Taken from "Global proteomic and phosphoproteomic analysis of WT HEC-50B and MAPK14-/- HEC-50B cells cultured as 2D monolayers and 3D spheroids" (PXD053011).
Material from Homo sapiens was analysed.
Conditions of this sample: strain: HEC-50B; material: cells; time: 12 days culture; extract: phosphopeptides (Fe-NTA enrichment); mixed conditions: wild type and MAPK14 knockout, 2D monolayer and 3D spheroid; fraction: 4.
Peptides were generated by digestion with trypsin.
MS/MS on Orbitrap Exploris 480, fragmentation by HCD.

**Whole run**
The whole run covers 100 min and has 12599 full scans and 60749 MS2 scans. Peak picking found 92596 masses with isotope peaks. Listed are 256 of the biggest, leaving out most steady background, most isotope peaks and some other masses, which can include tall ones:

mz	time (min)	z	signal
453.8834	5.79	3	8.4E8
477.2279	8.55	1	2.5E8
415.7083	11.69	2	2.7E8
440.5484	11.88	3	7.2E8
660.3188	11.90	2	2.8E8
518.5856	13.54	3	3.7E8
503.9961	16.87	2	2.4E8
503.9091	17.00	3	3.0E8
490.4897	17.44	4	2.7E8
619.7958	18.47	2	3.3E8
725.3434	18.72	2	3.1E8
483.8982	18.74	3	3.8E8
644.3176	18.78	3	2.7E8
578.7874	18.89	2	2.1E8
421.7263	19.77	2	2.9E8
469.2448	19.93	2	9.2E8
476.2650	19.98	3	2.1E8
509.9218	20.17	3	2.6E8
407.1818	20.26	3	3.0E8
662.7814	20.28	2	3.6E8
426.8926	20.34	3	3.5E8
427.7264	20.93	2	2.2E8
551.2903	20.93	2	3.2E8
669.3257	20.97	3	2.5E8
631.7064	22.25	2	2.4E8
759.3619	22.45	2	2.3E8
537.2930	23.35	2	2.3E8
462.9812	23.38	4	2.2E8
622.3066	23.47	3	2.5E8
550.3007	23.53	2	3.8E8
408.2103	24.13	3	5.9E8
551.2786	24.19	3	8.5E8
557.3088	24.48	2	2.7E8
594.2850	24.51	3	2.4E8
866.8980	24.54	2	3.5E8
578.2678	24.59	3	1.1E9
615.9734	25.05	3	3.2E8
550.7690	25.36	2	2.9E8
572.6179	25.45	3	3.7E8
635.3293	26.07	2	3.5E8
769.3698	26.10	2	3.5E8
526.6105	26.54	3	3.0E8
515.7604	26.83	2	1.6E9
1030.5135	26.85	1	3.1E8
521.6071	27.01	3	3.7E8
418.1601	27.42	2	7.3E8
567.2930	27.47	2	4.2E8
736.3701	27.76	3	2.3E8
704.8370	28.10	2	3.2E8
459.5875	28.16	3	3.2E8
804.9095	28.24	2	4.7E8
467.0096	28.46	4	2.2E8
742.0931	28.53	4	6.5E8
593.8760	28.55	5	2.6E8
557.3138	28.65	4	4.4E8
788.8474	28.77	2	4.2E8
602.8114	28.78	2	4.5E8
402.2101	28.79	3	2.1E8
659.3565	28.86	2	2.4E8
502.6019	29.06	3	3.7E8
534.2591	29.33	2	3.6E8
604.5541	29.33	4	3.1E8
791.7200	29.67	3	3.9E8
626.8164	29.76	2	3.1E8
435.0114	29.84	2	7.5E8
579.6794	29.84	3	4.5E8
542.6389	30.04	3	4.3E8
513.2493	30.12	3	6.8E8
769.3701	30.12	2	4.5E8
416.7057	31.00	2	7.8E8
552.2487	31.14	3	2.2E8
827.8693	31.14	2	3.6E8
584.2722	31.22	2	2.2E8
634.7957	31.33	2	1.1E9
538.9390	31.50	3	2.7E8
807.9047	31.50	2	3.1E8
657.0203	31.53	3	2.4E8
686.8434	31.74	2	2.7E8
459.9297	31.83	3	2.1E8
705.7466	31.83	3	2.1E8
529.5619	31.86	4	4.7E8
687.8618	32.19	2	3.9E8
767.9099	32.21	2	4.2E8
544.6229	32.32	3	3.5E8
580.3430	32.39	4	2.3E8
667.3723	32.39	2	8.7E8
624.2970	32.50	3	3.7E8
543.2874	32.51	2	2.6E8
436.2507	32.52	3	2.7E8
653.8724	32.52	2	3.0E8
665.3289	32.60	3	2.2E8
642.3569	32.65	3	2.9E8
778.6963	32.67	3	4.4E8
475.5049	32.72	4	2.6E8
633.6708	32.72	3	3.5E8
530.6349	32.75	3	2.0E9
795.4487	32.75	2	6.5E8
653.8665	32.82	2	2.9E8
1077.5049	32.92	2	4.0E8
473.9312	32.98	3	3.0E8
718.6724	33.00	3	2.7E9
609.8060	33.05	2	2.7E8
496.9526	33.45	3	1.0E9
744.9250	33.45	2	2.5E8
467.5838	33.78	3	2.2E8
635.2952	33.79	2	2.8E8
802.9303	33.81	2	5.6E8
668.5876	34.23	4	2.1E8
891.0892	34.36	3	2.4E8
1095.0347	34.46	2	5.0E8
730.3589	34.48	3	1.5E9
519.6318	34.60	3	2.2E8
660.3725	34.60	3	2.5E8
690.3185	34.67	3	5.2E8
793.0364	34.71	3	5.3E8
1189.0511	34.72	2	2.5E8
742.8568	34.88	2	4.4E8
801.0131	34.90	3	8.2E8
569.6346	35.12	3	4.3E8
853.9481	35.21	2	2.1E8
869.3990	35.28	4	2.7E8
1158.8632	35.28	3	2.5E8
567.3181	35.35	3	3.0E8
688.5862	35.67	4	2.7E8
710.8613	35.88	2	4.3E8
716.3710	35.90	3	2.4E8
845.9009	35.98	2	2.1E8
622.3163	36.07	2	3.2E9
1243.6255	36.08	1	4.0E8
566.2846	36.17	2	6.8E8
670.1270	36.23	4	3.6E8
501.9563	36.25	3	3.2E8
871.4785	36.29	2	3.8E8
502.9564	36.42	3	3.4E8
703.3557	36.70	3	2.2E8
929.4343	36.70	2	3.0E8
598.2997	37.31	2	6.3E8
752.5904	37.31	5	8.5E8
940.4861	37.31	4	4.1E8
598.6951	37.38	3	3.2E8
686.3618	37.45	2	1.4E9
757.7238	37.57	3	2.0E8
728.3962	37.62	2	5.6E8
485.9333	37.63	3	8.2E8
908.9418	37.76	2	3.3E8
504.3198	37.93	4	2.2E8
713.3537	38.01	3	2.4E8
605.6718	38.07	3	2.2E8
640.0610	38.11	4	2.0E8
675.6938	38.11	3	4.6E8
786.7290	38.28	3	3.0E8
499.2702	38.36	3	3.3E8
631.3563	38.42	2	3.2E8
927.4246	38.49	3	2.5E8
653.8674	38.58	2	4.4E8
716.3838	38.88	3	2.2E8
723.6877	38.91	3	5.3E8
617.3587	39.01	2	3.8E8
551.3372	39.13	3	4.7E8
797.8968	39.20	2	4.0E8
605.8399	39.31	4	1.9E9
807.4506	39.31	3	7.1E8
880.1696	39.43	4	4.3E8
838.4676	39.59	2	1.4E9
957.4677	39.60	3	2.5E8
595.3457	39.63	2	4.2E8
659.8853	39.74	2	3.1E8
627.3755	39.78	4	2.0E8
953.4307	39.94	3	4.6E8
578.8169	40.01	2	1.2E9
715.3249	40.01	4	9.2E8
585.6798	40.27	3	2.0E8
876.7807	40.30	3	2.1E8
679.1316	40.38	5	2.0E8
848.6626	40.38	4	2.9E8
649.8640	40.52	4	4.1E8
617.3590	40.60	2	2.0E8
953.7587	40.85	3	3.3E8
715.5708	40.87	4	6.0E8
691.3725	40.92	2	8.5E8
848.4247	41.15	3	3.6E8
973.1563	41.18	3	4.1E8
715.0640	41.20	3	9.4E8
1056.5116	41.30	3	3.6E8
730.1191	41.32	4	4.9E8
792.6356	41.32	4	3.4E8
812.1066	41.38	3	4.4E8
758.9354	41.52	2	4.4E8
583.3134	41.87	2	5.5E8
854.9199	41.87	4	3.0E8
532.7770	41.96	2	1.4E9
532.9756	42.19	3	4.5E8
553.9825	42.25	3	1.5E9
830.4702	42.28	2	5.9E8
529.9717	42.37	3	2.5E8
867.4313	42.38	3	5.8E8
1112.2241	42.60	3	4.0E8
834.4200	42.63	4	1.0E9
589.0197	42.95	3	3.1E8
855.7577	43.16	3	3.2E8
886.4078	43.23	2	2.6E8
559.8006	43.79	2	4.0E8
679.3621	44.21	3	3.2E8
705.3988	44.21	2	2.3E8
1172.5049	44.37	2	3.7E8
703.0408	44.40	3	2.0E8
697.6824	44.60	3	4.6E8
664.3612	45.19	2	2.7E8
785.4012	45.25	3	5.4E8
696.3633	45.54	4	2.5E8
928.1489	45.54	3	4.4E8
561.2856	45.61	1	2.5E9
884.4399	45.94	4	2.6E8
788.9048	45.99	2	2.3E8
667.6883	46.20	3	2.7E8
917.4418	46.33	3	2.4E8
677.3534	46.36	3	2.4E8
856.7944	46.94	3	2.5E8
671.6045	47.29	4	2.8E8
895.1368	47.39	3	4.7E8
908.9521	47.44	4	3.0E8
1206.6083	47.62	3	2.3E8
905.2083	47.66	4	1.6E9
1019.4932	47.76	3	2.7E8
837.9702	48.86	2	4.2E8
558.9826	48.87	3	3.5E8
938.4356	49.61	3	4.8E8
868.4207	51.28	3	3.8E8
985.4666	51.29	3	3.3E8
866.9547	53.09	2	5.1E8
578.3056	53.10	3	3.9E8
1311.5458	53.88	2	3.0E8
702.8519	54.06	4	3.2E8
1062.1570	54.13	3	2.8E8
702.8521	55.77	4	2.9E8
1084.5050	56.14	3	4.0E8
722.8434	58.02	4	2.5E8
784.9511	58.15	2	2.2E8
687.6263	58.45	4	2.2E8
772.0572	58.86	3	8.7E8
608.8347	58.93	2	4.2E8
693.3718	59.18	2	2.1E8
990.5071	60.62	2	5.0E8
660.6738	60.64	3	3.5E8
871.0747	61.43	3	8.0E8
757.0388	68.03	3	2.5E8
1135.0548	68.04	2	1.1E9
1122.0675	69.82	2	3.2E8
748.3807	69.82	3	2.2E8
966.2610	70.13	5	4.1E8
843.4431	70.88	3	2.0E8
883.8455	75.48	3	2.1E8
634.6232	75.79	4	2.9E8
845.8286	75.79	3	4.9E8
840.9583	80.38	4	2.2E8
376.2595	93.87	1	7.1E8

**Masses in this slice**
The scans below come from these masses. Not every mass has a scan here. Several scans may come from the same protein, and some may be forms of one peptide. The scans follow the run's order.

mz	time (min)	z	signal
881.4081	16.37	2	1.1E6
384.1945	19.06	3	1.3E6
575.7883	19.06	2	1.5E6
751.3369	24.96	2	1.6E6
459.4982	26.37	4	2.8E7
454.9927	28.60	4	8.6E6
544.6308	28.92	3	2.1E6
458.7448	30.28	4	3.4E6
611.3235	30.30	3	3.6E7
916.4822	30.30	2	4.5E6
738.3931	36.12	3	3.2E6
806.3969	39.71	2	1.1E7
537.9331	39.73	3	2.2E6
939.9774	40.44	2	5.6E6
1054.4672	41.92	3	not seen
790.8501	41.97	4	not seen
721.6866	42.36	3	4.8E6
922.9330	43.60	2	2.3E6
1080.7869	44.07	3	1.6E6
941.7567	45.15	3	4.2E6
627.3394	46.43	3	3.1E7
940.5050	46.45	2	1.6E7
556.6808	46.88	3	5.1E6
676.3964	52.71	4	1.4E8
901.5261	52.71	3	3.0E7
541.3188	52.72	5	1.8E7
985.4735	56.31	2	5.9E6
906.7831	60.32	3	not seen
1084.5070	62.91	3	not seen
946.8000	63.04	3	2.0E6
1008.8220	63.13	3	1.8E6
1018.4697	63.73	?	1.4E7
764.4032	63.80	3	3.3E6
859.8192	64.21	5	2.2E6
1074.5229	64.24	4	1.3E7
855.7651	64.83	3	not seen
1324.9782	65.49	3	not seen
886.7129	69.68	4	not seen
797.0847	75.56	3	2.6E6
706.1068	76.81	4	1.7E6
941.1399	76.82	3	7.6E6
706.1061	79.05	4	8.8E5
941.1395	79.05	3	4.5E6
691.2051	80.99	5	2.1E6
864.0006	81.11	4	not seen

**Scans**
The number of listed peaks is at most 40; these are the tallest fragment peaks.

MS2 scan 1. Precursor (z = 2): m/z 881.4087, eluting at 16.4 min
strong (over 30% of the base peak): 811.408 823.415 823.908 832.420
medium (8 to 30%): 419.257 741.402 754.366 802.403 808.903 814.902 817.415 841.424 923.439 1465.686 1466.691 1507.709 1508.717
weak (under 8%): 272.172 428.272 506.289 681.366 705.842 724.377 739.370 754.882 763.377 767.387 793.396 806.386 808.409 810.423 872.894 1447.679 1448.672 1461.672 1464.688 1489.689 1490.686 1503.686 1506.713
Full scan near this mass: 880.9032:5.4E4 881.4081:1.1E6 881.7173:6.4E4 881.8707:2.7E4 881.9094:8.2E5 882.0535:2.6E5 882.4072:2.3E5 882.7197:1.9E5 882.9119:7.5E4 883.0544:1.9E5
Best match: (+304.21)-NSSSSSS(+79.97)PSERPR - 0.70; alternatively (+304.21)-NSSSSS(+79.97)SPSERPR - 0.20
Positional isomers that this scan does not fully resolve.
From: Echinoderm microtubule-associated protein-like 3 (EML3, Q32P44)
Fragment ions, assuming the first:
y2	272.17
b1	419.26
y3	428.27
b2	506.29
y6-NH3	724.38
y6	741.40
b5	767.39
y7-H3PO4	810.42
precursor-H3PO4++	832.42
precursor-NH3++	872.89
b7-H3PO4	923.44

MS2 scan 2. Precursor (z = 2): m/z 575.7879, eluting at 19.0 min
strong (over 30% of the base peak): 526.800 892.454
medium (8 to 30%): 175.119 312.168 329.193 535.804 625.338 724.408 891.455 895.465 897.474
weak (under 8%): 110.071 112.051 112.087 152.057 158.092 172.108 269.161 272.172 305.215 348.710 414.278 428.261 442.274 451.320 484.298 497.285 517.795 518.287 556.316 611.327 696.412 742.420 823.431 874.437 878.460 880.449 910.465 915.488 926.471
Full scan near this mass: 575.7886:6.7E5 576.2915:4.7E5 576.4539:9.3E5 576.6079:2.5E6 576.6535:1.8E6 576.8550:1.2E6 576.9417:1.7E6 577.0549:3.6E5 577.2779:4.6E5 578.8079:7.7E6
Best match: (+304.21)-HNS(+79.97)VPGR - 0.99
From: Homeobox and leucine zipper protein Homez (HOMEZ, Q8IX15)
Fragment ions:
imm H	110.07
imm R-NH3	112.09
y1-NH3	158.09
y1	175.12
tag ion	305.22
y3-NH3	312.17
y3	329.19
a1	414.28
y4	428.26
b1	442.27
y5-H3PO4	497.29
precursor-H3PO4++	526.80
b2	556.32
y6-H3PO4	611.33
b3-H3PO4	625.34
b4-H3PO4	724.41

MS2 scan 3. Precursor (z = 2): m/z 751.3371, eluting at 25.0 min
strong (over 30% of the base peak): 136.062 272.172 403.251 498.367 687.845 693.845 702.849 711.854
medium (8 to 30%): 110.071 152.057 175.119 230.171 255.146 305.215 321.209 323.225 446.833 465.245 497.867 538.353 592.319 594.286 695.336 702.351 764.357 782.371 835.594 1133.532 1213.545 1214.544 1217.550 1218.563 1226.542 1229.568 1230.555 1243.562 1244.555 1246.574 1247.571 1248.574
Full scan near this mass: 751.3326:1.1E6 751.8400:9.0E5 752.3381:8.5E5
Best match: (+304.21)-C(+57.02)ETSPPSS(+79.97)PR - 0.90; alternatively (+304.21)-C(+57.02)ETSPPS(+79.97)SPR - 0.10
Positional isomers that this scan does not fully resolve.
From: Liprin-alpha-1 (PPFIA1, Q13136) (or a close relative)
Fragment ions, assuming the first:
y1	175.12
y2-NH3	255.15
y2	272.17
tag ion	305.22
b1	465.25
b2	594.29
b3	695.34
precursor-H3PO4++	702.35
b4-H2O	764.36
b4	782.37

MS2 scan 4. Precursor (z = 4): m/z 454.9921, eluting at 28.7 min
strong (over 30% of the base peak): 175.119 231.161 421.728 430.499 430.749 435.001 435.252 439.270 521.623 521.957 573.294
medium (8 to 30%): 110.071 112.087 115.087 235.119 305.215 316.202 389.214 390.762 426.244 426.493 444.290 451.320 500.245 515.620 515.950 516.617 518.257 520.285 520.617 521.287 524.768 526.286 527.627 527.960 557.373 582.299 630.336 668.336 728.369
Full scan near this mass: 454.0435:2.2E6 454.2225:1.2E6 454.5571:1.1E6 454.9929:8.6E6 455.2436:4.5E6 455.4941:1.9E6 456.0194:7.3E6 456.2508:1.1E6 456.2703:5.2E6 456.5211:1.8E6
Best match: (+304.21)-RIPHS(+79.97)PAREVDR - 0.99
From: Liprin-alpha-1 (PPFIA1, Q13136)
Fragment ions:
imm H	110.07
imm R-NH3	112.09
y1	175.12
b1++	231.16
tag ion	305.22
y3	389.21
y7++	421.73
precursor-H3PO4++++	430.50
precursor-H3PO4++++ isotope	430.75
b5-H3PO4++	439.27
y4-H2O	500.25
y4	518.26
y9-H3PO4++	524.77
b2-NH3	557.37
y10-H3PO4++	573.29
PAREVD internal	668.34
y6-NH3	728.37

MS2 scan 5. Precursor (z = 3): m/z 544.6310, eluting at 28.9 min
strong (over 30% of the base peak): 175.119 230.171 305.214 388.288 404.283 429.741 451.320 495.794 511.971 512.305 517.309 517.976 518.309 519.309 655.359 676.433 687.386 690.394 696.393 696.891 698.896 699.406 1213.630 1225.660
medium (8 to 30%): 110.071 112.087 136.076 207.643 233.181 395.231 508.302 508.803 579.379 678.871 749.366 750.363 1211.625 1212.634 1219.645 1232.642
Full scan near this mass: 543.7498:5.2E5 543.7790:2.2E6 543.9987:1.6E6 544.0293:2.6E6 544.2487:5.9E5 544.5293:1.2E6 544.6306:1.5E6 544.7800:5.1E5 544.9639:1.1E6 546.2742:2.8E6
Best match: (+304.21)-VDNRS(+79.97)PQK(+304.21) - 0.99
From: ORC ubiquitin ligase 1 (OBI1, Q5W0B1)
Fragment ions:
imm R-NH3	112.09
tag ion	305.21
b4++	395.23
b1	404.28
b5-H3PO4++	429.74
y1	451.32
y6-H3PO4++	508.30
y6-H3PO4++ isotope	508.80
precursor-H3PO4+++	511.97
precursor-H3PO4+++ isotope	512.31
b2	519.31
y2	579.38
y3	676.43

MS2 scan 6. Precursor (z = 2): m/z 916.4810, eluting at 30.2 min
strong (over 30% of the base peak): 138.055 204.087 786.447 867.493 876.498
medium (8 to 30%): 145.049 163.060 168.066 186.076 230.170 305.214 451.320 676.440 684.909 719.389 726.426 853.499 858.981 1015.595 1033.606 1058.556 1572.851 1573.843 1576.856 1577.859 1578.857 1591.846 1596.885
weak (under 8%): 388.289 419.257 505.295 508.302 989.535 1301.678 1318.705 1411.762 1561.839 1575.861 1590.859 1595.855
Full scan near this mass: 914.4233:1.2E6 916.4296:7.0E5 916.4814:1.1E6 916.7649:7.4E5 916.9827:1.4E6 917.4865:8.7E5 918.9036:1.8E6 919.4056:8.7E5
Relative to scan 5, the neutral mass is about 200.08 Da heavier. Recurring here: scan 5's y1 and y3. Shifted by that mass: scan 5's b2 to 719.39 (b4 here).
Best match: (+304.21)-AEVDNRS(+79.97)PQK(+304.21) - 0.99
From: ORC ubiquitin ligase 1 (OBI1, Q5W0B1)
Fragment ions:
tag ion	305.21
y1	451.32
b2	505.30
y6-H3PO4++	508.30
y3	676.44
b4	719.39
precursor-H3PO4++	867.49
b6	989.54
y6-H3PO4	1015.60
b7-H3PO4	1058.56

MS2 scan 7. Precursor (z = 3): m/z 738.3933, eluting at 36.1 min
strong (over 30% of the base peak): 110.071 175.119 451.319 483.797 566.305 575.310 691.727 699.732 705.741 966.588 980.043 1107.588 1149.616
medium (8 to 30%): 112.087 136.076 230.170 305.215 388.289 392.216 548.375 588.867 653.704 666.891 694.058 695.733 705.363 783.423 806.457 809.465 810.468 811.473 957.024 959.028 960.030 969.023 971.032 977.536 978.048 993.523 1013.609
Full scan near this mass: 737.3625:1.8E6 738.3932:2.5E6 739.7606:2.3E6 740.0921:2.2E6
Best match: (+304.21)-GGK(+304.21)DPLSS(+79.97)PGGPGSRR - 0.80; alternatively (+304.21)-GGK(+304.21)DPLS(+79.97)SPGGPGSRR - 0.10
Positional isomers that this scan does not fully resolve.
From: Echinoderm microtubule-associated protein-like 3 (EML3, Q32P44)
Fragment ions, assuming the first:
imm R-NH3	112.09
y1	175.12
tag ion	305.22
y8++	392.22
b4++	483.80
y12-H3PO4++	575.31
b6++	588.87
b8-H3PO4++	666.89
precursor-H3PO4+++	705.74
y8	783.42
b4	966.59
y12-H3PO4	1149.62

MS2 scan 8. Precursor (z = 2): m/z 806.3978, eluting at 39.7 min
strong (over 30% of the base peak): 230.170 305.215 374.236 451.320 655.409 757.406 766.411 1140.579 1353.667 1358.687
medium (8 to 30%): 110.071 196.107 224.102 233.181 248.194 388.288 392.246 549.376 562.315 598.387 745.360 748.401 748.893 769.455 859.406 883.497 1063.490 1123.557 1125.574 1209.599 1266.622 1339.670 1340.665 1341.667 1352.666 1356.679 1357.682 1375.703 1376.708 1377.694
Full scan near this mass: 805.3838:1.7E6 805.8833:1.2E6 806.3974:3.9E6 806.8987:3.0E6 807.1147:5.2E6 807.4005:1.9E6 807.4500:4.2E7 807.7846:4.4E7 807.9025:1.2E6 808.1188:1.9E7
Best match: (+304.21)-S(+79.97)PC(+57.02)NNGFK(+304.21) - 0.99
From: ORC ubiquitin ligase 1 (OBI1, Q5W0B1)
Fragment ions:
tag ion	305.22
y1	451.32
y2	598.39
y3	655.41
b4-H3PO4	745.36
precursor-H3PO4++	757.41
y4	769.46
b5-H3PO4	859.41
y5	883.50
b7-H3PO4	1063.49
y7-NH3	1123.56
y7	1140.58

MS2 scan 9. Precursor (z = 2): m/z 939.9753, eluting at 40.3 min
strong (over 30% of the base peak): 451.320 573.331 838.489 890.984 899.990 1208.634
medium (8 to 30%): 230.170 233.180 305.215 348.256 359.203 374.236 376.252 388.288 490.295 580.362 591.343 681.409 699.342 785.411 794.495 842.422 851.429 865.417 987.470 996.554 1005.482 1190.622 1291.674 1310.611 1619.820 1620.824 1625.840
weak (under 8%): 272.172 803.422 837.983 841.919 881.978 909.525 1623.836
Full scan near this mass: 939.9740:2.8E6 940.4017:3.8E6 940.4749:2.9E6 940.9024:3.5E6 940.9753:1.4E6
Best match: (+304.21)-ANT(+79.97)PDSDITEK(+304.21) - 0.98
From: SWI/SNF-related matrix-associated actin-dependent regulator of chromatin subfamily A containing DEAD/H box 1 (SMARCAD1, Q9H4L7)
Fragment ions:
tag ion	305.22
a1	348.26
b1	376.25
y1	451.32
b2	490.30
b3-H3PO4	573.33
y2	580.36
y3	681.41
b5-H3PO4	785.41
y4	794.50
precursor-H3PO4++	890.98
y5	909.53
b7-H3PO4	987.47
y6	996.55
y8-H2O	1190.62
y8	1208.63
y9-H3PO4	1291.67

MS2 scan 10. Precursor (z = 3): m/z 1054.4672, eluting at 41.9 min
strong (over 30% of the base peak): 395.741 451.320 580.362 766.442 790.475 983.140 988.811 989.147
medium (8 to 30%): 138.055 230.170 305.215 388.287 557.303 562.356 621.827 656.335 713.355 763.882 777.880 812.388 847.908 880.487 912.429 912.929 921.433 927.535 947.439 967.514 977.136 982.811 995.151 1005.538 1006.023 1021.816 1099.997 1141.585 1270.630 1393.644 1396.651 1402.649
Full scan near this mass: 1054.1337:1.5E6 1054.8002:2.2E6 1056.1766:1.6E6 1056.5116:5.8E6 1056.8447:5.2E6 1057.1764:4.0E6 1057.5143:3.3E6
Best match: (+304.21)-TRLDHGEES(+79.97)NES(+79.97)AESSSNWEK(+304.21) at M+1 - 0.80; alternatively (+304.21)-TRLDHGEES(+79.97)NESAESS(+79.97)SNWEK(+304.21) at M+1 - 0.10; alternatively (+304.21)-TRLDHGEES(+79.97)NESAES(+79.97)SSNWEK(+304.21) at M+1 - 0.05
Positional isomers that this scan does not fully resolve.
From: SWI/SNF-related matrix-associated actin-dependent regulator of chromatin subfamily A containing DEAD/H box 1 (SMARCAD1, Q9H4L7)
Fragment ions, assuming the first:
tag ion	305.22
b4++	395.74
y1	451.32
b7++	557.30
y2-H2O	562.36
y2	580.36
b8++	621.83
b9-H3PO4++	656.34
b10-H3PO4++	713.36
y3	766.44
b11-H3PO4++	777.88
b4	790.48
y4	880.49
b5	927.54
y5	967.51
y7	1141.59
y8	1270.63

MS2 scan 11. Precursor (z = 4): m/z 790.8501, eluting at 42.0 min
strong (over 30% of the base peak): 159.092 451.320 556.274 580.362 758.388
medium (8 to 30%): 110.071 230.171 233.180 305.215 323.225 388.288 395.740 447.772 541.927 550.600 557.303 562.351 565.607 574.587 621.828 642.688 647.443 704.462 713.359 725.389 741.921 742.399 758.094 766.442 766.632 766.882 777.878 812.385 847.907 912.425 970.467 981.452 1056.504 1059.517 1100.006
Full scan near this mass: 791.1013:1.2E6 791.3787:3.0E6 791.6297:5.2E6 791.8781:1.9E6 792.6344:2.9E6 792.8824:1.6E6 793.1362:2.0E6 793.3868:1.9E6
Best match: (+304.21)-TRLDHGEES(+79.97)NESAES(+79.97)SSNWEK(+304.21) - 0.25; alternatively (+304.21)-TRLDHGEES(+79.97)NESAESS(+79.97)SNWEK(+304.21) - 0.20; alternatively (+304.21)-TRLDHGEES(+79.97)NES(+79.97)AESSSNWEK(+304.21) - 0.20; alternatively (+304.21)-TRLDHGEES(+79.97)NESAESSS(+79.97)NWEK(+304.21) - 0.20; alternatively something unlisted - 0.15
Positional isomers that this scan does not fully resolve.
From: SWI/SNF-related matrix-associated actin-dependent regulator of chromatin subfamily A containing DEAD/H box 1 (SMARCAD1, Q9H4L7)
Fragment ions, assuming the first:
imm H	110.07
imm W	159.09
tag ion	305.22
b4++	395.74
y1	451.32
b7++	557.30
y2-H2O	562.35
y2	580.36
b8++	621.83
b10-H3PO4++	713.36
y3	766.44
b11-H3PO4++	777.88

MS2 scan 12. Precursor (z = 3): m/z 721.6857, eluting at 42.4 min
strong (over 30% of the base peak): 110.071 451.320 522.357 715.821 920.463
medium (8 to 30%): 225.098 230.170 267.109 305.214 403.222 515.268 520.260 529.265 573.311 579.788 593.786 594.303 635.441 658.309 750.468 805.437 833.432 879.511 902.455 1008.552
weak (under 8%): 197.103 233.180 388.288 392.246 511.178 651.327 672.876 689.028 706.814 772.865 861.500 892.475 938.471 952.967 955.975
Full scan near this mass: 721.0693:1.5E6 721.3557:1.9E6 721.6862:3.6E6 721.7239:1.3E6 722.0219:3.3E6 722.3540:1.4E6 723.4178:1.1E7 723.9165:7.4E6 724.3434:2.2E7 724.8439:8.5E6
Best match: (+304.21)-SSDGS(+79.97)LSHEEDLAK(+304.21) - 0.85; alternatively (+304.21)-SSDGSLS(+79.97)HEEDLAK(+304.21) - 0.10
Positional isomers that this scan does not fully resolve.
From: Liprin-alpha-1 (PPFIA1, Q13136)
Fragment ions, assuming the first:
imm H	110.07
SH-CO internal	197.10
SH internal	225.10
HE internal	267.11
tag ion	305.21
b1	392.25
y1	451.32
HEED internal	511.18
y2	522.36
b8-H3PO4++	529.27
y7++	573.31
b9-H3PO4++	593.79
b3	594.30
y3	635.44
b4	651.33
b10-H3PO4++	658.31
precursor-H3PO4+++	689.03
b11-H3PO4++	715.82
y4	750.47
b6-H3PO4	833.43
y5-H2O	861.50
y5	879.51
b7-H3PO4	920.46
y6	1008.55

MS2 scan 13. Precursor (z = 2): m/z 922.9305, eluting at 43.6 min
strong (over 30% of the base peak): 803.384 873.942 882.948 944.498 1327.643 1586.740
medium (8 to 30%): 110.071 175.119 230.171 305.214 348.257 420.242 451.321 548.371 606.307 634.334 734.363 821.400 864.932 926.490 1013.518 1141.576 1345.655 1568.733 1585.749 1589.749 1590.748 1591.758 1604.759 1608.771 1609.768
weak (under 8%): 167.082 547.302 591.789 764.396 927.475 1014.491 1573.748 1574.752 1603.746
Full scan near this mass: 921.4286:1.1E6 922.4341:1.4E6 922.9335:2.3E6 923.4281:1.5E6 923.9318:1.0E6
Best match: (+304.21)-DGEQS(+79.97)PNVSLMQR - 0.99
From: DDB1- and CUL4-associated factor 6 (DCAF6, Q58WW2)
Fragment ions:
y1	175.12
tag ion	305.21
b1	420.24
y4	547.30
b3	606.31
y5	634.33
b4	734.36
b5-H3PO4	803.38
precursor-H3PO4++	873.94
y8-H2O	926.49
y8-NH3	927.48
y8	944.50
y9-H3PO4	1013.52
y10-H3PO4	1141.58
y12-H3PO4	1327.64

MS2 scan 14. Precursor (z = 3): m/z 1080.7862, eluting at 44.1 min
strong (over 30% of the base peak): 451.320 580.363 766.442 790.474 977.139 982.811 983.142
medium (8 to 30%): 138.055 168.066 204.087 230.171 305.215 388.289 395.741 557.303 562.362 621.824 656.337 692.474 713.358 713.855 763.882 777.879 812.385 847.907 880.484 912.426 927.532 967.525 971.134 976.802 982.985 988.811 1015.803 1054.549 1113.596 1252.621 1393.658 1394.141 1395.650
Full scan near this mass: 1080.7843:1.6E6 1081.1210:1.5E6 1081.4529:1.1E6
Best match: (+304.21)-TRLDHGEES(+79.97)NES(+79.97)AES(+79.97)SSNWEK(+304.21) - 0.90; alternatively (+304.21)-TRLDHGEES(+79.97)NES(+79.97)AESS(+79.97)SNWEK(+304.21) - 0.05
Positional isomers that this scan does not fully resolve.
From: SWI/SNF-related matrix-associated actin-dependent regulator of chromatin subfamily A containing DEAD/H box 1 (SMARCAD1, Q9H4L7)
Fragment ions, assuming the first:
tag ion	305.22
b4++	395.74
y1	451.32
b7++	557.30
b2	562.36
y2	580.36
b8++	621.82
b9-H3PO4++	656.34
b10-H3PO4++	713.36
b10-H3PO4++ isotope	713.86
y3	766.44
b11-H3PO4++	777.88
b4	790.47
y4	880.48
b5	927.53
y5	967.53
y6	1054.55
b7	1113.60
y8-H3PO4	1252.62

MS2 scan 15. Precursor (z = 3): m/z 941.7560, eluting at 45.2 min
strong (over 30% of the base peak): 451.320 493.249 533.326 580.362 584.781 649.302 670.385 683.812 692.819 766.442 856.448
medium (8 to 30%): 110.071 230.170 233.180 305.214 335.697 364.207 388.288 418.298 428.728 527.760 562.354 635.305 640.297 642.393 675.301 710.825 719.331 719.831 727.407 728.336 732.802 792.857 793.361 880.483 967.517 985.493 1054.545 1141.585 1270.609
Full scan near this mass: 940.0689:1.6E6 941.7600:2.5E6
Relative to scan 14, the neutral mass is about 417.09 Da lighter. The peaks in common include that scan's y1, y2, y3, y4, y5 and y6.
Best match: (+304.21)-LDHGEES(+79.97)NESAESSSNWEK(+304.21) - 0.99
From: SWI/SNF-related matrix-associated actin-dependent regulator of chromatin subfamily A containing DEAD/H box 1 (SMARCAD1, Q9H4L7)
Fragment ions:
imm H	110.07
tag ion	305.21
b3++	335.70
b4++	364.21
b1	418.30
b5++	428.73
y1	451.32
b6++	493.25
b7-H3PO4++	527.76
b2	533.33
y2-H2O	562.35
y2	580.36
b8-H3PO4++	584.78
a3	642.39
b9-H3PO4++	649.30
b3	670.39
b10-H3PO4++	692.82
b4	727.41
b11-H3PO4++	728.34
b10-H2O++	732.80
y3	766.44
b12-H3PO4++	792.86
b12-H3PO4++ isotope	793.36
b5	856.45
y4	880.48
y5	967.52
b6	985.49
y6	1054.55
y7	1141.59

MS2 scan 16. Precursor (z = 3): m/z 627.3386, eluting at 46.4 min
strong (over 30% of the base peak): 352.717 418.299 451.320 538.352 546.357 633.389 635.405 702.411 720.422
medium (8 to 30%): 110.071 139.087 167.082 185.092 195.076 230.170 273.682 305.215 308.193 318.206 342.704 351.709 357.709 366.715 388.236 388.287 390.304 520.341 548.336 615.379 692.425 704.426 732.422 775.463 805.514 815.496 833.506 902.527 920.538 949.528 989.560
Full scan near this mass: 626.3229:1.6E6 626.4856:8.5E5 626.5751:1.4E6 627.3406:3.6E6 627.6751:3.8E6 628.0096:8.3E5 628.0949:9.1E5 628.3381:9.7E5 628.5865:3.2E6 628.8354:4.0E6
Best match: (+304.21)-IQSSLSSAS(+79.97)PSK(+304.21) - 0.99
From: ORC ubiquitin ligase 1 (OBI1, Q5W0B1)
Fragment ions:
PS-H2O internal	167.08
PS internal	185.09
tag ion	305.22
y3++	318.21
y4-H3PO4++	352.72
y5-H3PO4++	388.24
a1	390.30
b1	418.30
y1	451.32
y2-H2O	520.34
y2	538.35
b2	546.36
b3-H2O	615.38
b3	633.39
y3	635.41
a4	692.43
b4-H2O	702.41
y4-H3PO4	704.43
b4	720.42
y5-H3PO4	775.46
a5	805.51
b5-H2O	815.50
b5	833.51
b6-H2O	902.53
b6	920.54
y7-H3PO4	949.53
b7-H2O	989.56

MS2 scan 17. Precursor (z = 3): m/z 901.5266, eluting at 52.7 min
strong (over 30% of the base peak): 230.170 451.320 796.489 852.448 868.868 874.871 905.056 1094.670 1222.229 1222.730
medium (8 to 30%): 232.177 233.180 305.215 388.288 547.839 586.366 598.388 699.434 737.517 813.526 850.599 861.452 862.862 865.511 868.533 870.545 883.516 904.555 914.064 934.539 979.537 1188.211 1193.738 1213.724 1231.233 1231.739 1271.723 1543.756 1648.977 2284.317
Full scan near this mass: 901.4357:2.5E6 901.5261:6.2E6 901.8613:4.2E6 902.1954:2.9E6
Best match: (+304.21)-K(+304.21)LEDVK(+304.21)NS(+79.97)PTFK(+304.21) - 0.99
From: Tumor protein D52 (TPD52, P55327)
Fragment ions:
tag ion	305.22
y1	451.32
b4++	547.84
y2	598.39
y3	699.43
b1	737.52
y4	796.49
b6++	813.53
b2	850.60
y5-H3PO4	865.51
precursor-H3PO4+++	868.87
b7++	870.55
b8-H3PO4++	905.06
y11-H3PO4++	934.54
b4	1094.67
b5	1193.74

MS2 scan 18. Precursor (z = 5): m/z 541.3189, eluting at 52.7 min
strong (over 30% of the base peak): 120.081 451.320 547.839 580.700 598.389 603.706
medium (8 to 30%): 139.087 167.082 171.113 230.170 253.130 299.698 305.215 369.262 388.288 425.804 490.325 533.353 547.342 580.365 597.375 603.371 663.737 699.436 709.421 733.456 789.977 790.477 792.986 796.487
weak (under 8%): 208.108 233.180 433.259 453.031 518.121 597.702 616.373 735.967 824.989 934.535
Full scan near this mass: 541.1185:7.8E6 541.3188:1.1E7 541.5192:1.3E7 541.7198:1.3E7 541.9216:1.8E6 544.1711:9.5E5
The same neutral mass as scan 17, at another charge and at about the same time. The peaks in common include that scan's b4++, y1, y2, y3 and y4.
Best match: (+304.21)-K(+304.21)LEDVK(+304.21)NS(+79.97)PTFK(+304.21) - 0.99
From: Tumor protein D52 (TPD52, P55327)
Fragment ions:
imm F	120.08
y2++	299.70
tag ion	305.22
b1++	369.26
b2++	425.80
y5-H3PO4++	433.26
y1	451.32
b3++	490.33
b4++	547.84
b7+++	580.70
b5++	597.38
y2	598.39
y3	699.44
y4	796.49
y11-H3PO4++	934.54

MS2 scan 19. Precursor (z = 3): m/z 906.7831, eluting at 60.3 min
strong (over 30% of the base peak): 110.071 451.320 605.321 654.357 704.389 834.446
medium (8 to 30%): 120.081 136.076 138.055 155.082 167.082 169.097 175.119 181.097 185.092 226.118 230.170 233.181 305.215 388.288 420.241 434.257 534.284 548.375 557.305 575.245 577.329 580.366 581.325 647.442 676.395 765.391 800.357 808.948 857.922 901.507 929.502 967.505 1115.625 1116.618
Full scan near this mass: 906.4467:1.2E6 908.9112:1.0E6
Best match: (+304.21)-DNAVPGAPSFQDPAIPT(+79.97)PPPSTR at M+2 - 0.90
From: Homeobox and leucine zipper protein Homez (HOMEZ, Q8IX15)
Fragment ions:
imm F	120.08
PG internal	155.08
PS-H2O internal	167.08
AP internal	169.10
y1	175.12
PS internal	185.09
PGA internal	226.12
tag ion	305.22
b1	420.24
b2	534.28
y5	557.31
PSFQD internal	575.25
a3	577.33
b3	605.32
y6	654.36
a4	676.40
b4	704.39
y8-H3PO4	834.45
a7	901.51
b7	929.50
y11-H3PO4	1115.63

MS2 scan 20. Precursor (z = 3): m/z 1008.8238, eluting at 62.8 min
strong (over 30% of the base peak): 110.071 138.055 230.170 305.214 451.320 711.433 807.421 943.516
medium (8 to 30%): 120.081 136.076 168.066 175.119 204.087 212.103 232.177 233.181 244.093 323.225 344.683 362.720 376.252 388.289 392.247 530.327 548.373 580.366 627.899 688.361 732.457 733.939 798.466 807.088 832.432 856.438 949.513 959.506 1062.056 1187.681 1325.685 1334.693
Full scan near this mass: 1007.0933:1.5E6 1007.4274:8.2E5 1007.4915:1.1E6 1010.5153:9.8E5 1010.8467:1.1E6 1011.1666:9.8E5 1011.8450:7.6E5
Best match: (+304.21)-SS(+79.97)QGS(+79.97)EFLEEPDK(+304.21)LEEK(+304.21) - 0.80; alternatively something unlisted - 0.20
From: ORC ubiquitin ligase 1 (OBI1, Q5W0B1), if the peptide is right
Fragment ions:
imm F	120.08
tag ion	305.21
b1	392.25
y1	451.32
y2	580.37
y5++	627.90
y7++	733.94
y8++	798.47

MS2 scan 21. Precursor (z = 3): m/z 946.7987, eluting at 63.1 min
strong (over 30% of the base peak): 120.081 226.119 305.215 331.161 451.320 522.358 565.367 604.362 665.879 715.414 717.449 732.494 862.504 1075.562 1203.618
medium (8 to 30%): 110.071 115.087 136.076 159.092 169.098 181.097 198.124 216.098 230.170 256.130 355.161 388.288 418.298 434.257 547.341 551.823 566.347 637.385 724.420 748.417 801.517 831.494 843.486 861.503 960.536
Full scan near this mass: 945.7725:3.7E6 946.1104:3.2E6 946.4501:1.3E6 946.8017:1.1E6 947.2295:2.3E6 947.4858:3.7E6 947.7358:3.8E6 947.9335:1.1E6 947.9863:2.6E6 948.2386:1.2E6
Best match: (+304.21)-EIGINEDQFQEAC(+57.02)TS(+79.97)PLAK(+304.21) - 0.98
From: Cilia- and flagella-associated protein 36 (CFAP36, Q96G28)
Fragment ions:
imm F	120.08
tag ion	305.22
b1	434.26
y1	451.32
y2	522.36
b2	547.34
b3	604.36
b4	717.45
y4	732.49
y5-H3PO4	801.52
b5	831.49
b6	960.54
b7	1075.56
b8	1203.62

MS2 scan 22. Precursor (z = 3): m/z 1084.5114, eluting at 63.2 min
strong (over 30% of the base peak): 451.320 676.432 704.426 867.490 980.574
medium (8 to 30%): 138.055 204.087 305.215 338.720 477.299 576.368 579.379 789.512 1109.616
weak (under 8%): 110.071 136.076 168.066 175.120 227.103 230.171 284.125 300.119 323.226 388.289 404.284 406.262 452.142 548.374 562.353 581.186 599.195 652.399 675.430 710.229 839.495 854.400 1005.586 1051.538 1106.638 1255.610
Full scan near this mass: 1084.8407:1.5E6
Best match: (+304.21)-TAVQYIESS(+79.97)DS(+79.97)EEIETSELPQK(+304.21) - 0.40; alternatively (+304.21)-TAVQYIES(+79.97)SDS(+79.97)EEIETSELPQK(+304.21) - 0.30; alternatively (+304.21)-TAVQYIES(+79.97)S(+79.97)DSEEIETSELPQK(+304.21) - 0.30
Positional isomers that this scan does not fully resolve.
From: Helicase-like transcription factor (HLTF, Q14527)
Fragment ions, assuming the first:
imm Y	136.08
tag ion	305.22
y3++	338.72
b1	406.26
y1	451.32
b2	477.30
a3	548.37
y2-NH3	562.35
b3	576.37
y2	579.38
y3	676.43
b4	704.43
y4	789.51
a5	839.50
b5	867.49
b6	980.57
y6	1005.59
y7	1106.64
b7	1109.62

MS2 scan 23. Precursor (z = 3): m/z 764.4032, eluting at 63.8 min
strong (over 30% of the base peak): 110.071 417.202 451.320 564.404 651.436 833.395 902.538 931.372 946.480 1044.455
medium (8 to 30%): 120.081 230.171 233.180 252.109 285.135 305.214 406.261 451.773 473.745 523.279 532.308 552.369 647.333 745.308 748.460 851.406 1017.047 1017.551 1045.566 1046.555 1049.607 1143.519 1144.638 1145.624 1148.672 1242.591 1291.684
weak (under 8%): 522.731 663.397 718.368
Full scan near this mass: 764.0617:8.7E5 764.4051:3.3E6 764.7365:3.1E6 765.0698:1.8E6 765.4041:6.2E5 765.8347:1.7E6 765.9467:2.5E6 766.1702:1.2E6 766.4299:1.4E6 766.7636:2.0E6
Best match: (+304.21)-TGS(+79.97)DADLVVFHNSLK(+304.21) - 0.90; alternatively (+304.21)-T(+79.97)GSDADLVVFHNSLK(+304.21) - 0.05
Positional isomers that this scan does not fully resolve.
From: 2'-5'-oligoadenylate synthase 2 (OAS2, P29728)
Fragment ions, assuming the first:
imm H	110.07
imm F	120.08
HN internal	252.11
FH internal	285.14
tag ion	305.21
b1	406.26
y1	451.32
y5++	451.77
b3-H3PO4	532.31
y2	564.40
b4-H3PO4	647.33
y3	651.44
b5-H3PO4	718.37
b4	745.31
b6-H3PO4	833.40
y5	902.54
b6	931.37
b7-H3PO4	946.48
b7	1044.46
y6	1049.61
b8	1143.52
y7	1148.67
b9	1242.59
b10-H3PO4	1291.68

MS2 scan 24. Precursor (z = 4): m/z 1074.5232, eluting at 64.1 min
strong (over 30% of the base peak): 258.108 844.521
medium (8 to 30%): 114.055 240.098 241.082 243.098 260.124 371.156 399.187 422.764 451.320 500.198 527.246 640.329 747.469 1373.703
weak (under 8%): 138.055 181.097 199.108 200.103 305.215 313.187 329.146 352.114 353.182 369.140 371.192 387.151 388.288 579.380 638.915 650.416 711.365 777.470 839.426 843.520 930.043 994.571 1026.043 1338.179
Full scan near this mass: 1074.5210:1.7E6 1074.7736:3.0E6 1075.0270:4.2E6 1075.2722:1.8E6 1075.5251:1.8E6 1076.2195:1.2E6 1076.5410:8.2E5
Best match: (+42.01)-AEQEPTAEQLAQIAAENEEDEHS(+79.97)VNYK(+304.21)PPAQK(+304.21) - 0.90
From: Rho GDP-dissociation inhibitor 1 (ARHGDIA, P52565)
Fragment ions:
b1	114.06
PT-H2O internal	181.10
PT internal	199.11
AQ internal	200.10
EQ-H2O internal	240.10
b2	243.10
EQ internal	258.11
tag ion	305.22
QLA internal	313.19
AEQ internal	329.15
EQL-H2O internal	353.18
EQE-H2O internal	369.14
b3	371.16
EQL internal	371.19
EQE internal	387.15
EPTA internal	399.19
y5++	422.76
y1	451.32
b4	500.20
PTAEQ internal	527.25
y2	579.38
y6++	638.92
PTAEQL internal	640.33
y3	650.42
y4	747.47
y8++	777.47
y5	844.52
y11-H3PO4++	930.04
y12-H3PO4++	994.57
y18-H3PO4++	1338.18
y19-H3PO4++	1373.70

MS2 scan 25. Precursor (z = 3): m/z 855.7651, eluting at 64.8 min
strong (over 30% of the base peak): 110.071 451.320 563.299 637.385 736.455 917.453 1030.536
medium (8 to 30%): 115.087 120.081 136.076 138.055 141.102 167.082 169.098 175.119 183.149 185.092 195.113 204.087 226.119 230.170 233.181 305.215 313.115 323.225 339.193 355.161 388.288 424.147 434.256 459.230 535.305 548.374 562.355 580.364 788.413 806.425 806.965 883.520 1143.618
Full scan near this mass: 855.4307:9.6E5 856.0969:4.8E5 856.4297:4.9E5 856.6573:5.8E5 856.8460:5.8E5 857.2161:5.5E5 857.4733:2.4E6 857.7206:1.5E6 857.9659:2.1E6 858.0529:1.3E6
Best match: (+304.21)-EEPQELLQS(+79.97)QDFVGEK(+304.21) at M+1 - 0.98
From: Arginyl-tRNA--protein transferase 1 (ATE1, O95260)
Fragment ions:
imm F	120.08
PQ internal	226.12
tag ion	305.22
EPQ internal	355.16
b1	434.26
y1	451.32
a2	535.31
y2-H2O	562.36
b2	563.30
y2	580.36
y3	637.39
y4	736.46
b4	788.41
y5	883.52
b5	917.45
b6	1030.54
b7	1143.62

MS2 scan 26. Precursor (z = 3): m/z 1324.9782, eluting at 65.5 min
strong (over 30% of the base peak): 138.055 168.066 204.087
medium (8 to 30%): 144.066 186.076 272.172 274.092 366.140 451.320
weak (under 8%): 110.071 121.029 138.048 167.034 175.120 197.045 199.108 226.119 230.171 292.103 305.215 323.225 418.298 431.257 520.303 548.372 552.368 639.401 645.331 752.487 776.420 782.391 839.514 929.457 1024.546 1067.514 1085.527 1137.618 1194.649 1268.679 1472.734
Best match: (+304.21)-AGSAGQTFLGPSSAPVSTDS(+79.97)PSLGGSQTLFHTSGQPR at M+1 - 0.35; alternatively (+304.21)-AGSAGQTFLGPSS(+79.97)APVSTDSPSLGGSQTLFHTSGQPR at M+1 - 0.10; alternatively (+304.21)-AGSAGQTFLGPS(+79.97)SAPVSTDSPSLGGSQTLFHTSGQPR at M+1 - 0.10; alternatively (+304.21)-AGSAGQTFLGPSSAPVS(+79.97)TDSPSLGGSQTLFHTSGQPR at M+1 - 0.10; alternatively something unlisted - 0.35
Positional isomers that this scan does not fully resolve.
From: Mastermind-like protein 1 (MAML1, Q92585), if the peptide is right
Fragment ions, assuming the first:
imm H	110.07
y1	175.12
y2	272.17
tag ion	305.22
b3	520.30
y6	645.33
b6	776.42
y7	782.39
y8	929.46
b8	1024.55
b9	1137.62
b10	1194.65
y14	1472.73

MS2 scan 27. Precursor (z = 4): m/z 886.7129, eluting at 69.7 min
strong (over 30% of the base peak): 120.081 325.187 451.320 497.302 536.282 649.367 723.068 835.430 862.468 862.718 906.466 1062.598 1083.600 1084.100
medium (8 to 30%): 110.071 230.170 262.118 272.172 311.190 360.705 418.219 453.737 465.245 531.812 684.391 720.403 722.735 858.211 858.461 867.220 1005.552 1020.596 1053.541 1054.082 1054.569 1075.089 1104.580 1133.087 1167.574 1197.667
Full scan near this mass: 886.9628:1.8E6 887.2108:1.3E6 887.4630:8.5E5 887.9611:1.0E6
Best match: (+304.21)-C(+57.02)AIADAFNLPSSHLRPITDS(+79.97)PVLGAQRPR - 0.85; alternatively something unlisted - 0.15
From: Methionine adenosyltransferase 2 subunit beta (MAT2B, Q9NZL9)
Fragment ions:
imm H	110.07
imm F	120.08
FN internal	262.12
y2	272.17
NLP internal	325.19
b1	465.25
y9++	497.30
y10-H3PO4++	531.81
b2	536.28
b3	649.37
y6	684.39
b4	720.40
b5	835.43
b6	906.47
b7	1053.54
y20-H3PO4++	1083.60
y20-H3PO4++ isotope	1084.10
b8	1167.57

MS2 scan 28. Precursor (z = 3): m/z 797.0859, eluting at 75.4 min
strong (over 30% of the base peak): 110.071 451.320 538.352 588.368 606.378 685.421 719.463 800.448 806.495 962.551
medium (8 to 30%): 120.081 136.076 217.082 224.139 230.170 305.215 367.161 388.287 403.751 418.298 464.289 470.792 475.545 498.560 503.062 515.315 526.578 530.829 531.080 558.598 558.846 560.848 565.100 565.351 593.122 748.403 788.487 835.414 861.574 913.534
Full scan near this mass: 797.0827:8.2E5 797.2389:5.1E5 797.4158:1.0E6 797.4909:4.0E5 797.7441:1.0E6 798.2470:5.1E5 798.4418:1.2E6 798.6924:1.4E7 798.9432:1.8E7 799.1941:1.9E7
Best match: (+304.21)-ITSLSSS(+79.97)LDTSLDFSK(+304.21) - 0.60; alternatively (+304.21)-ITSLSS(+79.97)SLDTSLDFSK(+304.21) - 0.20; alternatively (+304.21)-ITSLSSSLDTS(+79.97)LDFSK(+304.21) - 0.10; alternatively (+304.21)-ITSLSSSLDT(+79.97)SLDFSK(+304.21) - 0.05
Positional isomers that this scan does not fully resolve.
From: UV radiation resistance-associated gene protein (UVRAG, Q9P2Y5)
Fragment ions, assuming the first:
imm F	120.08
DT internal	217.08
tag ion	305.22
b1	418.30
y1	451.32
y2	538.35
b3-H2O	588.37
b3	606.38
y3	685.42
b4	719.46
b5-H2O	788.49
y4	800.45
b5	806.50
y5	913.53
b7-H3PO4	962.55

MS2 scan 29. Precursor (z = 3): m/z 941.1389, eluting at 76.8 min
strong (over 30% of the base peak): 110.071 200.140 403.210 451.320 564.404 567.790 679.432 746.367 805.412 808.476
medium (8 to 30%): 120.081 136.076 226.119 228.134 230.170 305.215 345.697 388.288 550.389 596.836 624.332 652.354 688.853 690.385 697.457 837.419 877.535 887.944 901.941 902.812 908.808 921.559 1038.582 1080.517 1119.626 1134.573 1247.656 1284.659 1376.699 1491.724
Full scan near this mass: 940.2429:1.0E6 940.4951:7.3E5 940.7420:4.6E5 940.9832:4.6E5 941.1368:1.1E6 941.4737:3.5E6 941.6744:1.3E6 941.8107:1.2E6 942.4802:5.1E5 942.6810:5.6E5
Best match: (+304.21)-RNDDISELEDLS(+79.97)ELEDLK(+304.21) - 0.99
From: SWI/SNF-related matrix-associated actin-dependent regulator of chromatin subfamily A containing DEAD/H box 1 (SMARCAD1, Q9H4L7)
Fragment ions:
tag ion	305.22
b3++	345.70
b4++	403.21
y1	451.32
y2	564.40
b7++	567.79
b8++	624.33
y3	679.43
b9++	688.85
b3	690.39
b10++	746.37
b4	805.41
y4	808.48
b12-H3PO4++	837.42
b13-H3PO4++	901.94
y5	921.56
b16-H3PO4++	1080.52
y7-H3PO4	1119.63
b7	1134.57
b8	1247.66
b9	1376.70
b10	1491.72

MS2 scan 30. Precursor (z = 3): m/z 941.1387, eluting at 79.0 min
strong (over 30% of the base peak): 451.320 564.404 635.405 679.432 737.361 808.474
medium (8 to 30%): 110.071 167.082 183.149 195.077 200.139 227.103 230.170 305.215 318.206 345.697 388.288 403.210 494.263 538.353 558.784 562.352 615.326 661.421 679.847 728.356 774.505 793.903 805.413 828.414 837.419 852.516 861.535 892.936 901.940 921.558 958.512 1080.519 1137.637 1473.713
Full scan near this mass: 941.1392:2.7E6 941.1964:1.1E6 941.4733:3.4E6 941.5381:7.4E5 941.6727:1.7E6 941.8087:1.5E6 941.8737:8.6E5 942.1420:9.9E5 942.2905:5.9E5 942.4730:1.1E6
The same precursor as scan 29, but 2 min later. A modification may sit on another residue here, which would move the fragments between the two sites. Recurring here: that scan's b3++, b4, b4++, y1, y2, y3, y4 and y5.
Best match: (+304.21)-RNDDIS(+79.97)ELEDLSELEDLK(+304.21) - 0.99
From: SWI/SNF-related matrix-associated actin-dependent regulator of chromatin subfamily A containing DEAD/H box 1 (SMARCAD1, Q9H4L7)
Fragment ions:
tag ion	305.22
b3++	345.70
b4++	403.21
y1	451.32
b6-H3PO4++	494.26
b7-H3PO4++	558.78
y2	564.40
b8-H3PO4++	615.33
y3-H2O	661.42
y3	679.43
b9-H3PO4++	679.85
b10-H3PO4++	737.36
b11-H3PO4++	793.90
b4	805.41
y4	808.47
b12-H3PO4++	837.42
b13-H3PO4++	901.94
y5	921.56
b16-H3PO4++	1080.52
y7	1137.64
b10-H3PO4	1473.71

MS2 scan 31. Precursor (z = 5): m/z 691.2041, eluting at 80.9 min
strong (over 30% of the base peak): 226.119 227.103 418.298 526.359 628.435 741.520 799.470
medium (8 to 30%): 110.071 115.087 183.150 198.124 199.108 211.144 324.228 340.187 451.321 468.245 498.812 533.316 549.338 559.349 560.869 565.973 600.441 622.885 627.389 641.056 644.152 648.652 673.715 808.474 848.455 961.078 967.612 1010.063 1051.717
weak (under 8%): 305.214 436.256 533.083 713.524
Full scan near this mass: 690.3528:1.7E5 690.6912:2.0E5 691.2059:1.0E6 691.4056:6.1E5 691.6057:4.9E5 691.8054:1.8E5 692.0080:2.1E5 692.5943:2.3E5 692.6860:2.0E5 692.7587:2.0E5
Best match: (+304.21)-LPLLPELQPQPLLPQHDS(+79.97)PAK(+304.21)K(+304.21) - 0.90
From: Pantothenate kinase 1 (PANK1, Q8TE04)
Fragment ions:
imm H	110.07
PL-CO internal	183.15
QP-CO internal	198.12
PE-CO internal	199.11
PL internal	211.14
QP internal	226.12
PE internal	227.10
tag ion	305.21
PLL internal	324.23
LPE internal	340.19
b1	418.30
PQPL internal	436.26
y1	451.32
PELQ internal	468.25
y4++	526.36
PQPLL internal	549.34
y5-H3PO4++	560.87
y9+++	565.97
a3	600.44
b3	628.44
y12+++	673.72
a4	713.52
b4	741.52
y9-H3PO4++	799.47
y9++	848.46
y12-H3PO4++	961.08
b6	967.61
y12++	1010.06
y4	1051.72

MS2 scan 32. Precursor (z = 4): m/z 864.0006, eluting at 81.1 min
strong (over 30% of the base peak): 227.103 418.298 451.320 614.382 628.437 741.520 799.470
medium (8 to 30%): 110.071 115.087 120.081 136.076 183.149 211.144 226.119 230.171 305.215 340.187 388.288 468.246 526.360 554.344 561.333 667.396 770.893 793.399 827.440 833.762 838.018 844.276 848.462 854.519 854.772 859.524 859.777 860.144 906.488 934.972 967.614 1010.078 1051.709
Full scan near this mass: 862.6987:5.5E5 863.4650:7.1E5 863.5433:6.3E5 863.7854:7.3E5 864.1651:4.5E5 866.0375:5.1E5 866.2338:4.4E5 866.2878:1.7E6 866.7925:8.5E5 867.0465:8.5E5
Best match: (+304.21)-LPLLPELQPQPLLPQHDS(+79.97)PAK(+304.21)K(+304.21) at M+1 - 0.50; alternatively (+304.21)-LPLLPELQPQ(+0.98)PLLPQHDS(+79.97)PAK(+304.21)K(+304.21) - 0.20; alternatively (+304.21)-LPLLPELQ(+0.98)PQPLLPQHDS(+79.97)PAK(+304.21)K(+304.21) - 0.15
Deamidation and a 13C precursor both add about 1 Da.
From: Pantothenate kinase 1 (PANK1, Q8TE04)
Fragment ions, assuming the first:
imm H	110.07
PL-CO internal	183.15
PL internal	211.14
QP internal	226.12
PE internal	227.10
tag ion	305.22
LPE internal	340.19
b1	418.30
y1	451.32
PELQ internal	468.25
y4++	526.36
b3	628.44
b4	741.52
y9-H3PO4++	799.47
y9++	848.46
b6	967.61
y12++	1010.08
y4	1051.71

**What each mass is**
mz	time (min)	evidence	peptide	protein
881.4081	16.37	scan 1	(+304.21)-NSSSSSS(+79.97)PSERPR (site uncertain)	EML3
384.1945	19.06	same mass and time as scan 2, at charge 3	(+304.21)-HNS(+79.97)VPGR	HOMEZ
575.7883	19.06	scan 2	(+304.21)-HNS(+79.97)VPGR	HOMEZ
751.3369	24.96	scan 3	(+304.21)-C(+57.02)ETSPPSS(+79.97)PR (site uncertain)	PPFIA1 (or a close relative)
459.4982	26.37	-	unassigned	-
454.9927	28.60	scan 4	(+304.21)-RIPHS(+79.97)PAREVDR	PPFIA1
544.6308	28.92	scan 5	(+304.21)-VDNRS(+79.97)PQK(+304.21)	OBI1
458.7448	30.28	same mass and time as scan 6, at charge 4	(+304.21)-AEVDNRS(+79.97)PQK(+304.21)	OBI1
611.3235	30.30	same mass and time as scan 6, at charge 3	(+304.21)-AEVDNRS(+79.97)PQK(+304.21)	OBI1
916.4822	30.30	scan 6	(+304.21)-AEVDNRS(+79.97)PQK(+304.21)	OBI1
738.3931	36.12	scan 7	(+304.21)-GGK(+304.21)DPLSS(+79.97)PGGPGSRR (site uncertain)	EML3
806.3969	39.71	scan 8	(+304.21)-S(+79.97)PC(+57.02)NNGFK(+304.21)	OBI1
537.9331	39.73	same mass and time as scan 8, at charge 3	(+304.21)-S(+79.97)PC(+57.02)NNGFK(+304.21)	OBI1
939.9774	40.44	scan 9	(+304.21)-ANT(+79.97)PDSDITEK(+304.21)	SMARCAD1
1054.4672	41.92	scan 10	(+304.21)-TRLDHGEES(+79.97)NES(+79.97)AESSSNWEK(+304.21) at M+1 (site uncertain)	SMARCAD1
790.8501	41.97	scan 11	(+304.21)-TRLDHGEES(+79.97)NESAES(+79.97)SSNWEK(+304.21) (site uncertain)	SMARCAD1
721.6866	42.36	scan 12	(+304.21)-SSDGS(+79.97)LSHEEDLAK(+304.21) (site uncertain)	PPFIA1
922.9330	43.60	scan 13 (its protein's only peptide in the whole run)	(+304.21)-DGEQS(+79.97)PNVSLMQR	DCAF6 (rests on one peptide)
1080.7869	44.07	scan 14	(+304.21)-TRLDHGEES(+79.97)NES(+79.97)AES(+79.97)SSNWEK(+304.21) (site uncertain)	SMARCAD1
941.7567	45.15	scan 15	(+304.21)-LDHGEES(+79.97)NESAESSSNWEK(+304.21)	SMARCAD1
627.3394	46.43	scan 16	(+304.21)-IQSSLSSAS(+79.97)PSK(+304.21)	OBI1
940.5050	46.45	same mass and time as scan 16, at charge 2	(+304.21)-IQSSLSSAS(+79.97)PSK(+304.21)	OBI1
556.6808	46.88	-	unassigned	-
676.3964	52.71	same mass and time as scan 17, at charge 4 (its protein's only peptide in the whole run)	(+304.21)-K(+304.21)LEDVK(+304.21)NS(+79.97)PTFK(+304.21)	TPD52 (rests on one peptide)
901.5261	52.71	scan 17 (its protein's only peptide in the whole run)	(+304.21)-K(+304.21)LEDVK(+304.21)NS(+79.97)PTFK(+304.21)	TPD52 (rests on one peptide)
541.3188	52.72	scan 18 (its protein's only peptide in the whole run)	(+304.21)-K(+304.21)LEDVK(+304.21)NS(+79.97)PTFK(+304.21)	TPD52 (rests on one peptide)
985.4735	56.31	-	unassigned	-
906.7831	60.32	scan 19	(+304.21)-DNAVPGAPSFQDPAIPT(+79.97)PPPSTR at M+2	HOMEZ
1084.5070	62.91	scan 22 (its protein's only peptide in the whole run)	(+304.21)-TAVQYIESS(+79.97)DS(+79.97)EEIETSELPQK(+304.21) (site uncertain)	HLTF (rests on one peptide)
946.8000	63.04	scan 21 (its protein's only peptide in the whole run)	(+304.21)-EIGINEDQFQEAC(+57.02)TS(+79.97)PLAK(+304.21)	CFAP36 (rests on one peptide)
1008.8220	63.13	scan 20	(+304.21)-SS(+79.97)QGS(+79.97)EFLEEPDK(+304.21)LEEK(+304.21) (uncertain)	OBI1, if the peptide is right
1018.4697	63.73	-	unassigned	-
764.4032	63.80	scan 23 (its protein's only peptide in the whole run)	(+304.21)-TGS(+79.97)DADLVVFHNSLK(+304.21) (site uncertain)	OAS2 (rests on one peptide)
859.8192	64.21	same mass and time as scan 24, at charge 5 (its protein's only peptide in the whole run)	(+42.01)-AEQEPTAEQLAQIAAENEEDEHS(+79.97)VNYK(+304.21)PPAQK(+304.21)	ARHGDIA (rests on one peptide)
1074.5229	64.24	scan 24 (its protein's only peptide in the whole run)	(+42.01)-AEQEPTAEQLAQIAAENEEDEHS(+79.97)VNYK(+304.21)PPAQK(+304.21)	ARHGDIA (rests on one peptide)
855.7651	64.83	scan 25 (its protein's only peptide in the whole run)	(+304.21)-EEPQELLQS(+79.97)QDFVGEK(+304.21) at M+1	ATE1 (rests on one peptide)
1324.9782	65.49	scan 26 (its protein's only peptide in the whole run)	(+304.21)-AGSAGQTFLGPSSAPVSTDS(+79.97)PSLGGSQTLFHTSGQPR at M+1 (only a guess)	MAML1, if the peptide is right (rests on one peptide)
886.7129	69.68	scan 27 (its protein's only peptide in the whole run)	(+304.21)-C(+57.02)AIADAFNLPSSHLRPITDS(+79.97)PVLGAQRPR	MAT2B (rests on one peptide)
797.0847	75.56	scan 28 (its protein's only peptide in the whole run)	(+304.21)-ITSLSSS(+79.97)LDTSLDFSK(+304.21) (site uncertain)	UVRAG (rests on one peptide)
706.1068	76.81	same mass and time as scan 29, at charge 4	(+304.21)-RNDDISELEDLS(+79.97)ELEDLK(+304.21)	SMARCAD1
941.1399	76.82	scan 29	(+304.21)-RNDDISELEDLS(+79.97)ELEDLK(+304.21)	SMARCAD1
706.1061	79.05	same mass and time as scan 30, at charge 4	(+304.21)-RNDDIS(+79.97)ELEDLSELEDLK(+304.21)	SMARCAD1
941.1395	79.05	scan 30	(+304.21)-RNDDIS(+79.97)ELEDLSELEDLK(+304.21)	SMARCAD1
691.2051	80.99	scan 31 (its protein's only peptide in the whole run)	(+304.21)-LPLLPELQPQPLLPQHDS(+79.97)PAK(+304.21)K(+304.21)	PANK1 (rests on one peptide)
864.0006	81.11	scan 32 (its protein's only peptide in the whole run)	(+304.21)-LPLLPELQPQPLLPQHDS(+79.97)PAK(+304.21)K(+304.21) at M+1 (uncertain)	PANK1 (rests on one peptide)

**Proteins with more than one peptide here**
- Scans 1 and 7: 2 peptides of Echinoderm microtubule-associated protein-like 3 (EML3, Q32P44). These scans cover residues 155-167 and 191-206 of its 896 residues.
- Scans 2 and 19: 2 peptides of Homeobox and leucine zipper protein Homez (HOMEZ, Q8IX15). These scans cover residues 337-343 and 421-443 of its 550 residues.
- Scans 3, 4 and 12: 3 peptides of Liprin-alpha-1 (PPFIA1, Q13136). These scans cover residues 238-251, 704-715 and 738-747 of its 1202 residues. 1 of the peptides could also come from a close relative.
- Scans 5, 6, 8 and 16: 4 peptides of ORC ubiquitin ligase 1 (OBI1, Q5W0B1). These scans cover residues 204-213, 553-560 and 711-722 of its 726 residues. Scan 20 may belong here too.
- Scans 9, 10, 11, 14, 15, 29 and 30: 4 peptides of SWI/SNF-related matrix-associated actin-dependent regulator of chromatin subfamily A containing DEAD/H box 1 (SMARCAD1, Q9H4L7). These scans cover residues 52-62, 141-158 and 231-251 of its 1026 residues.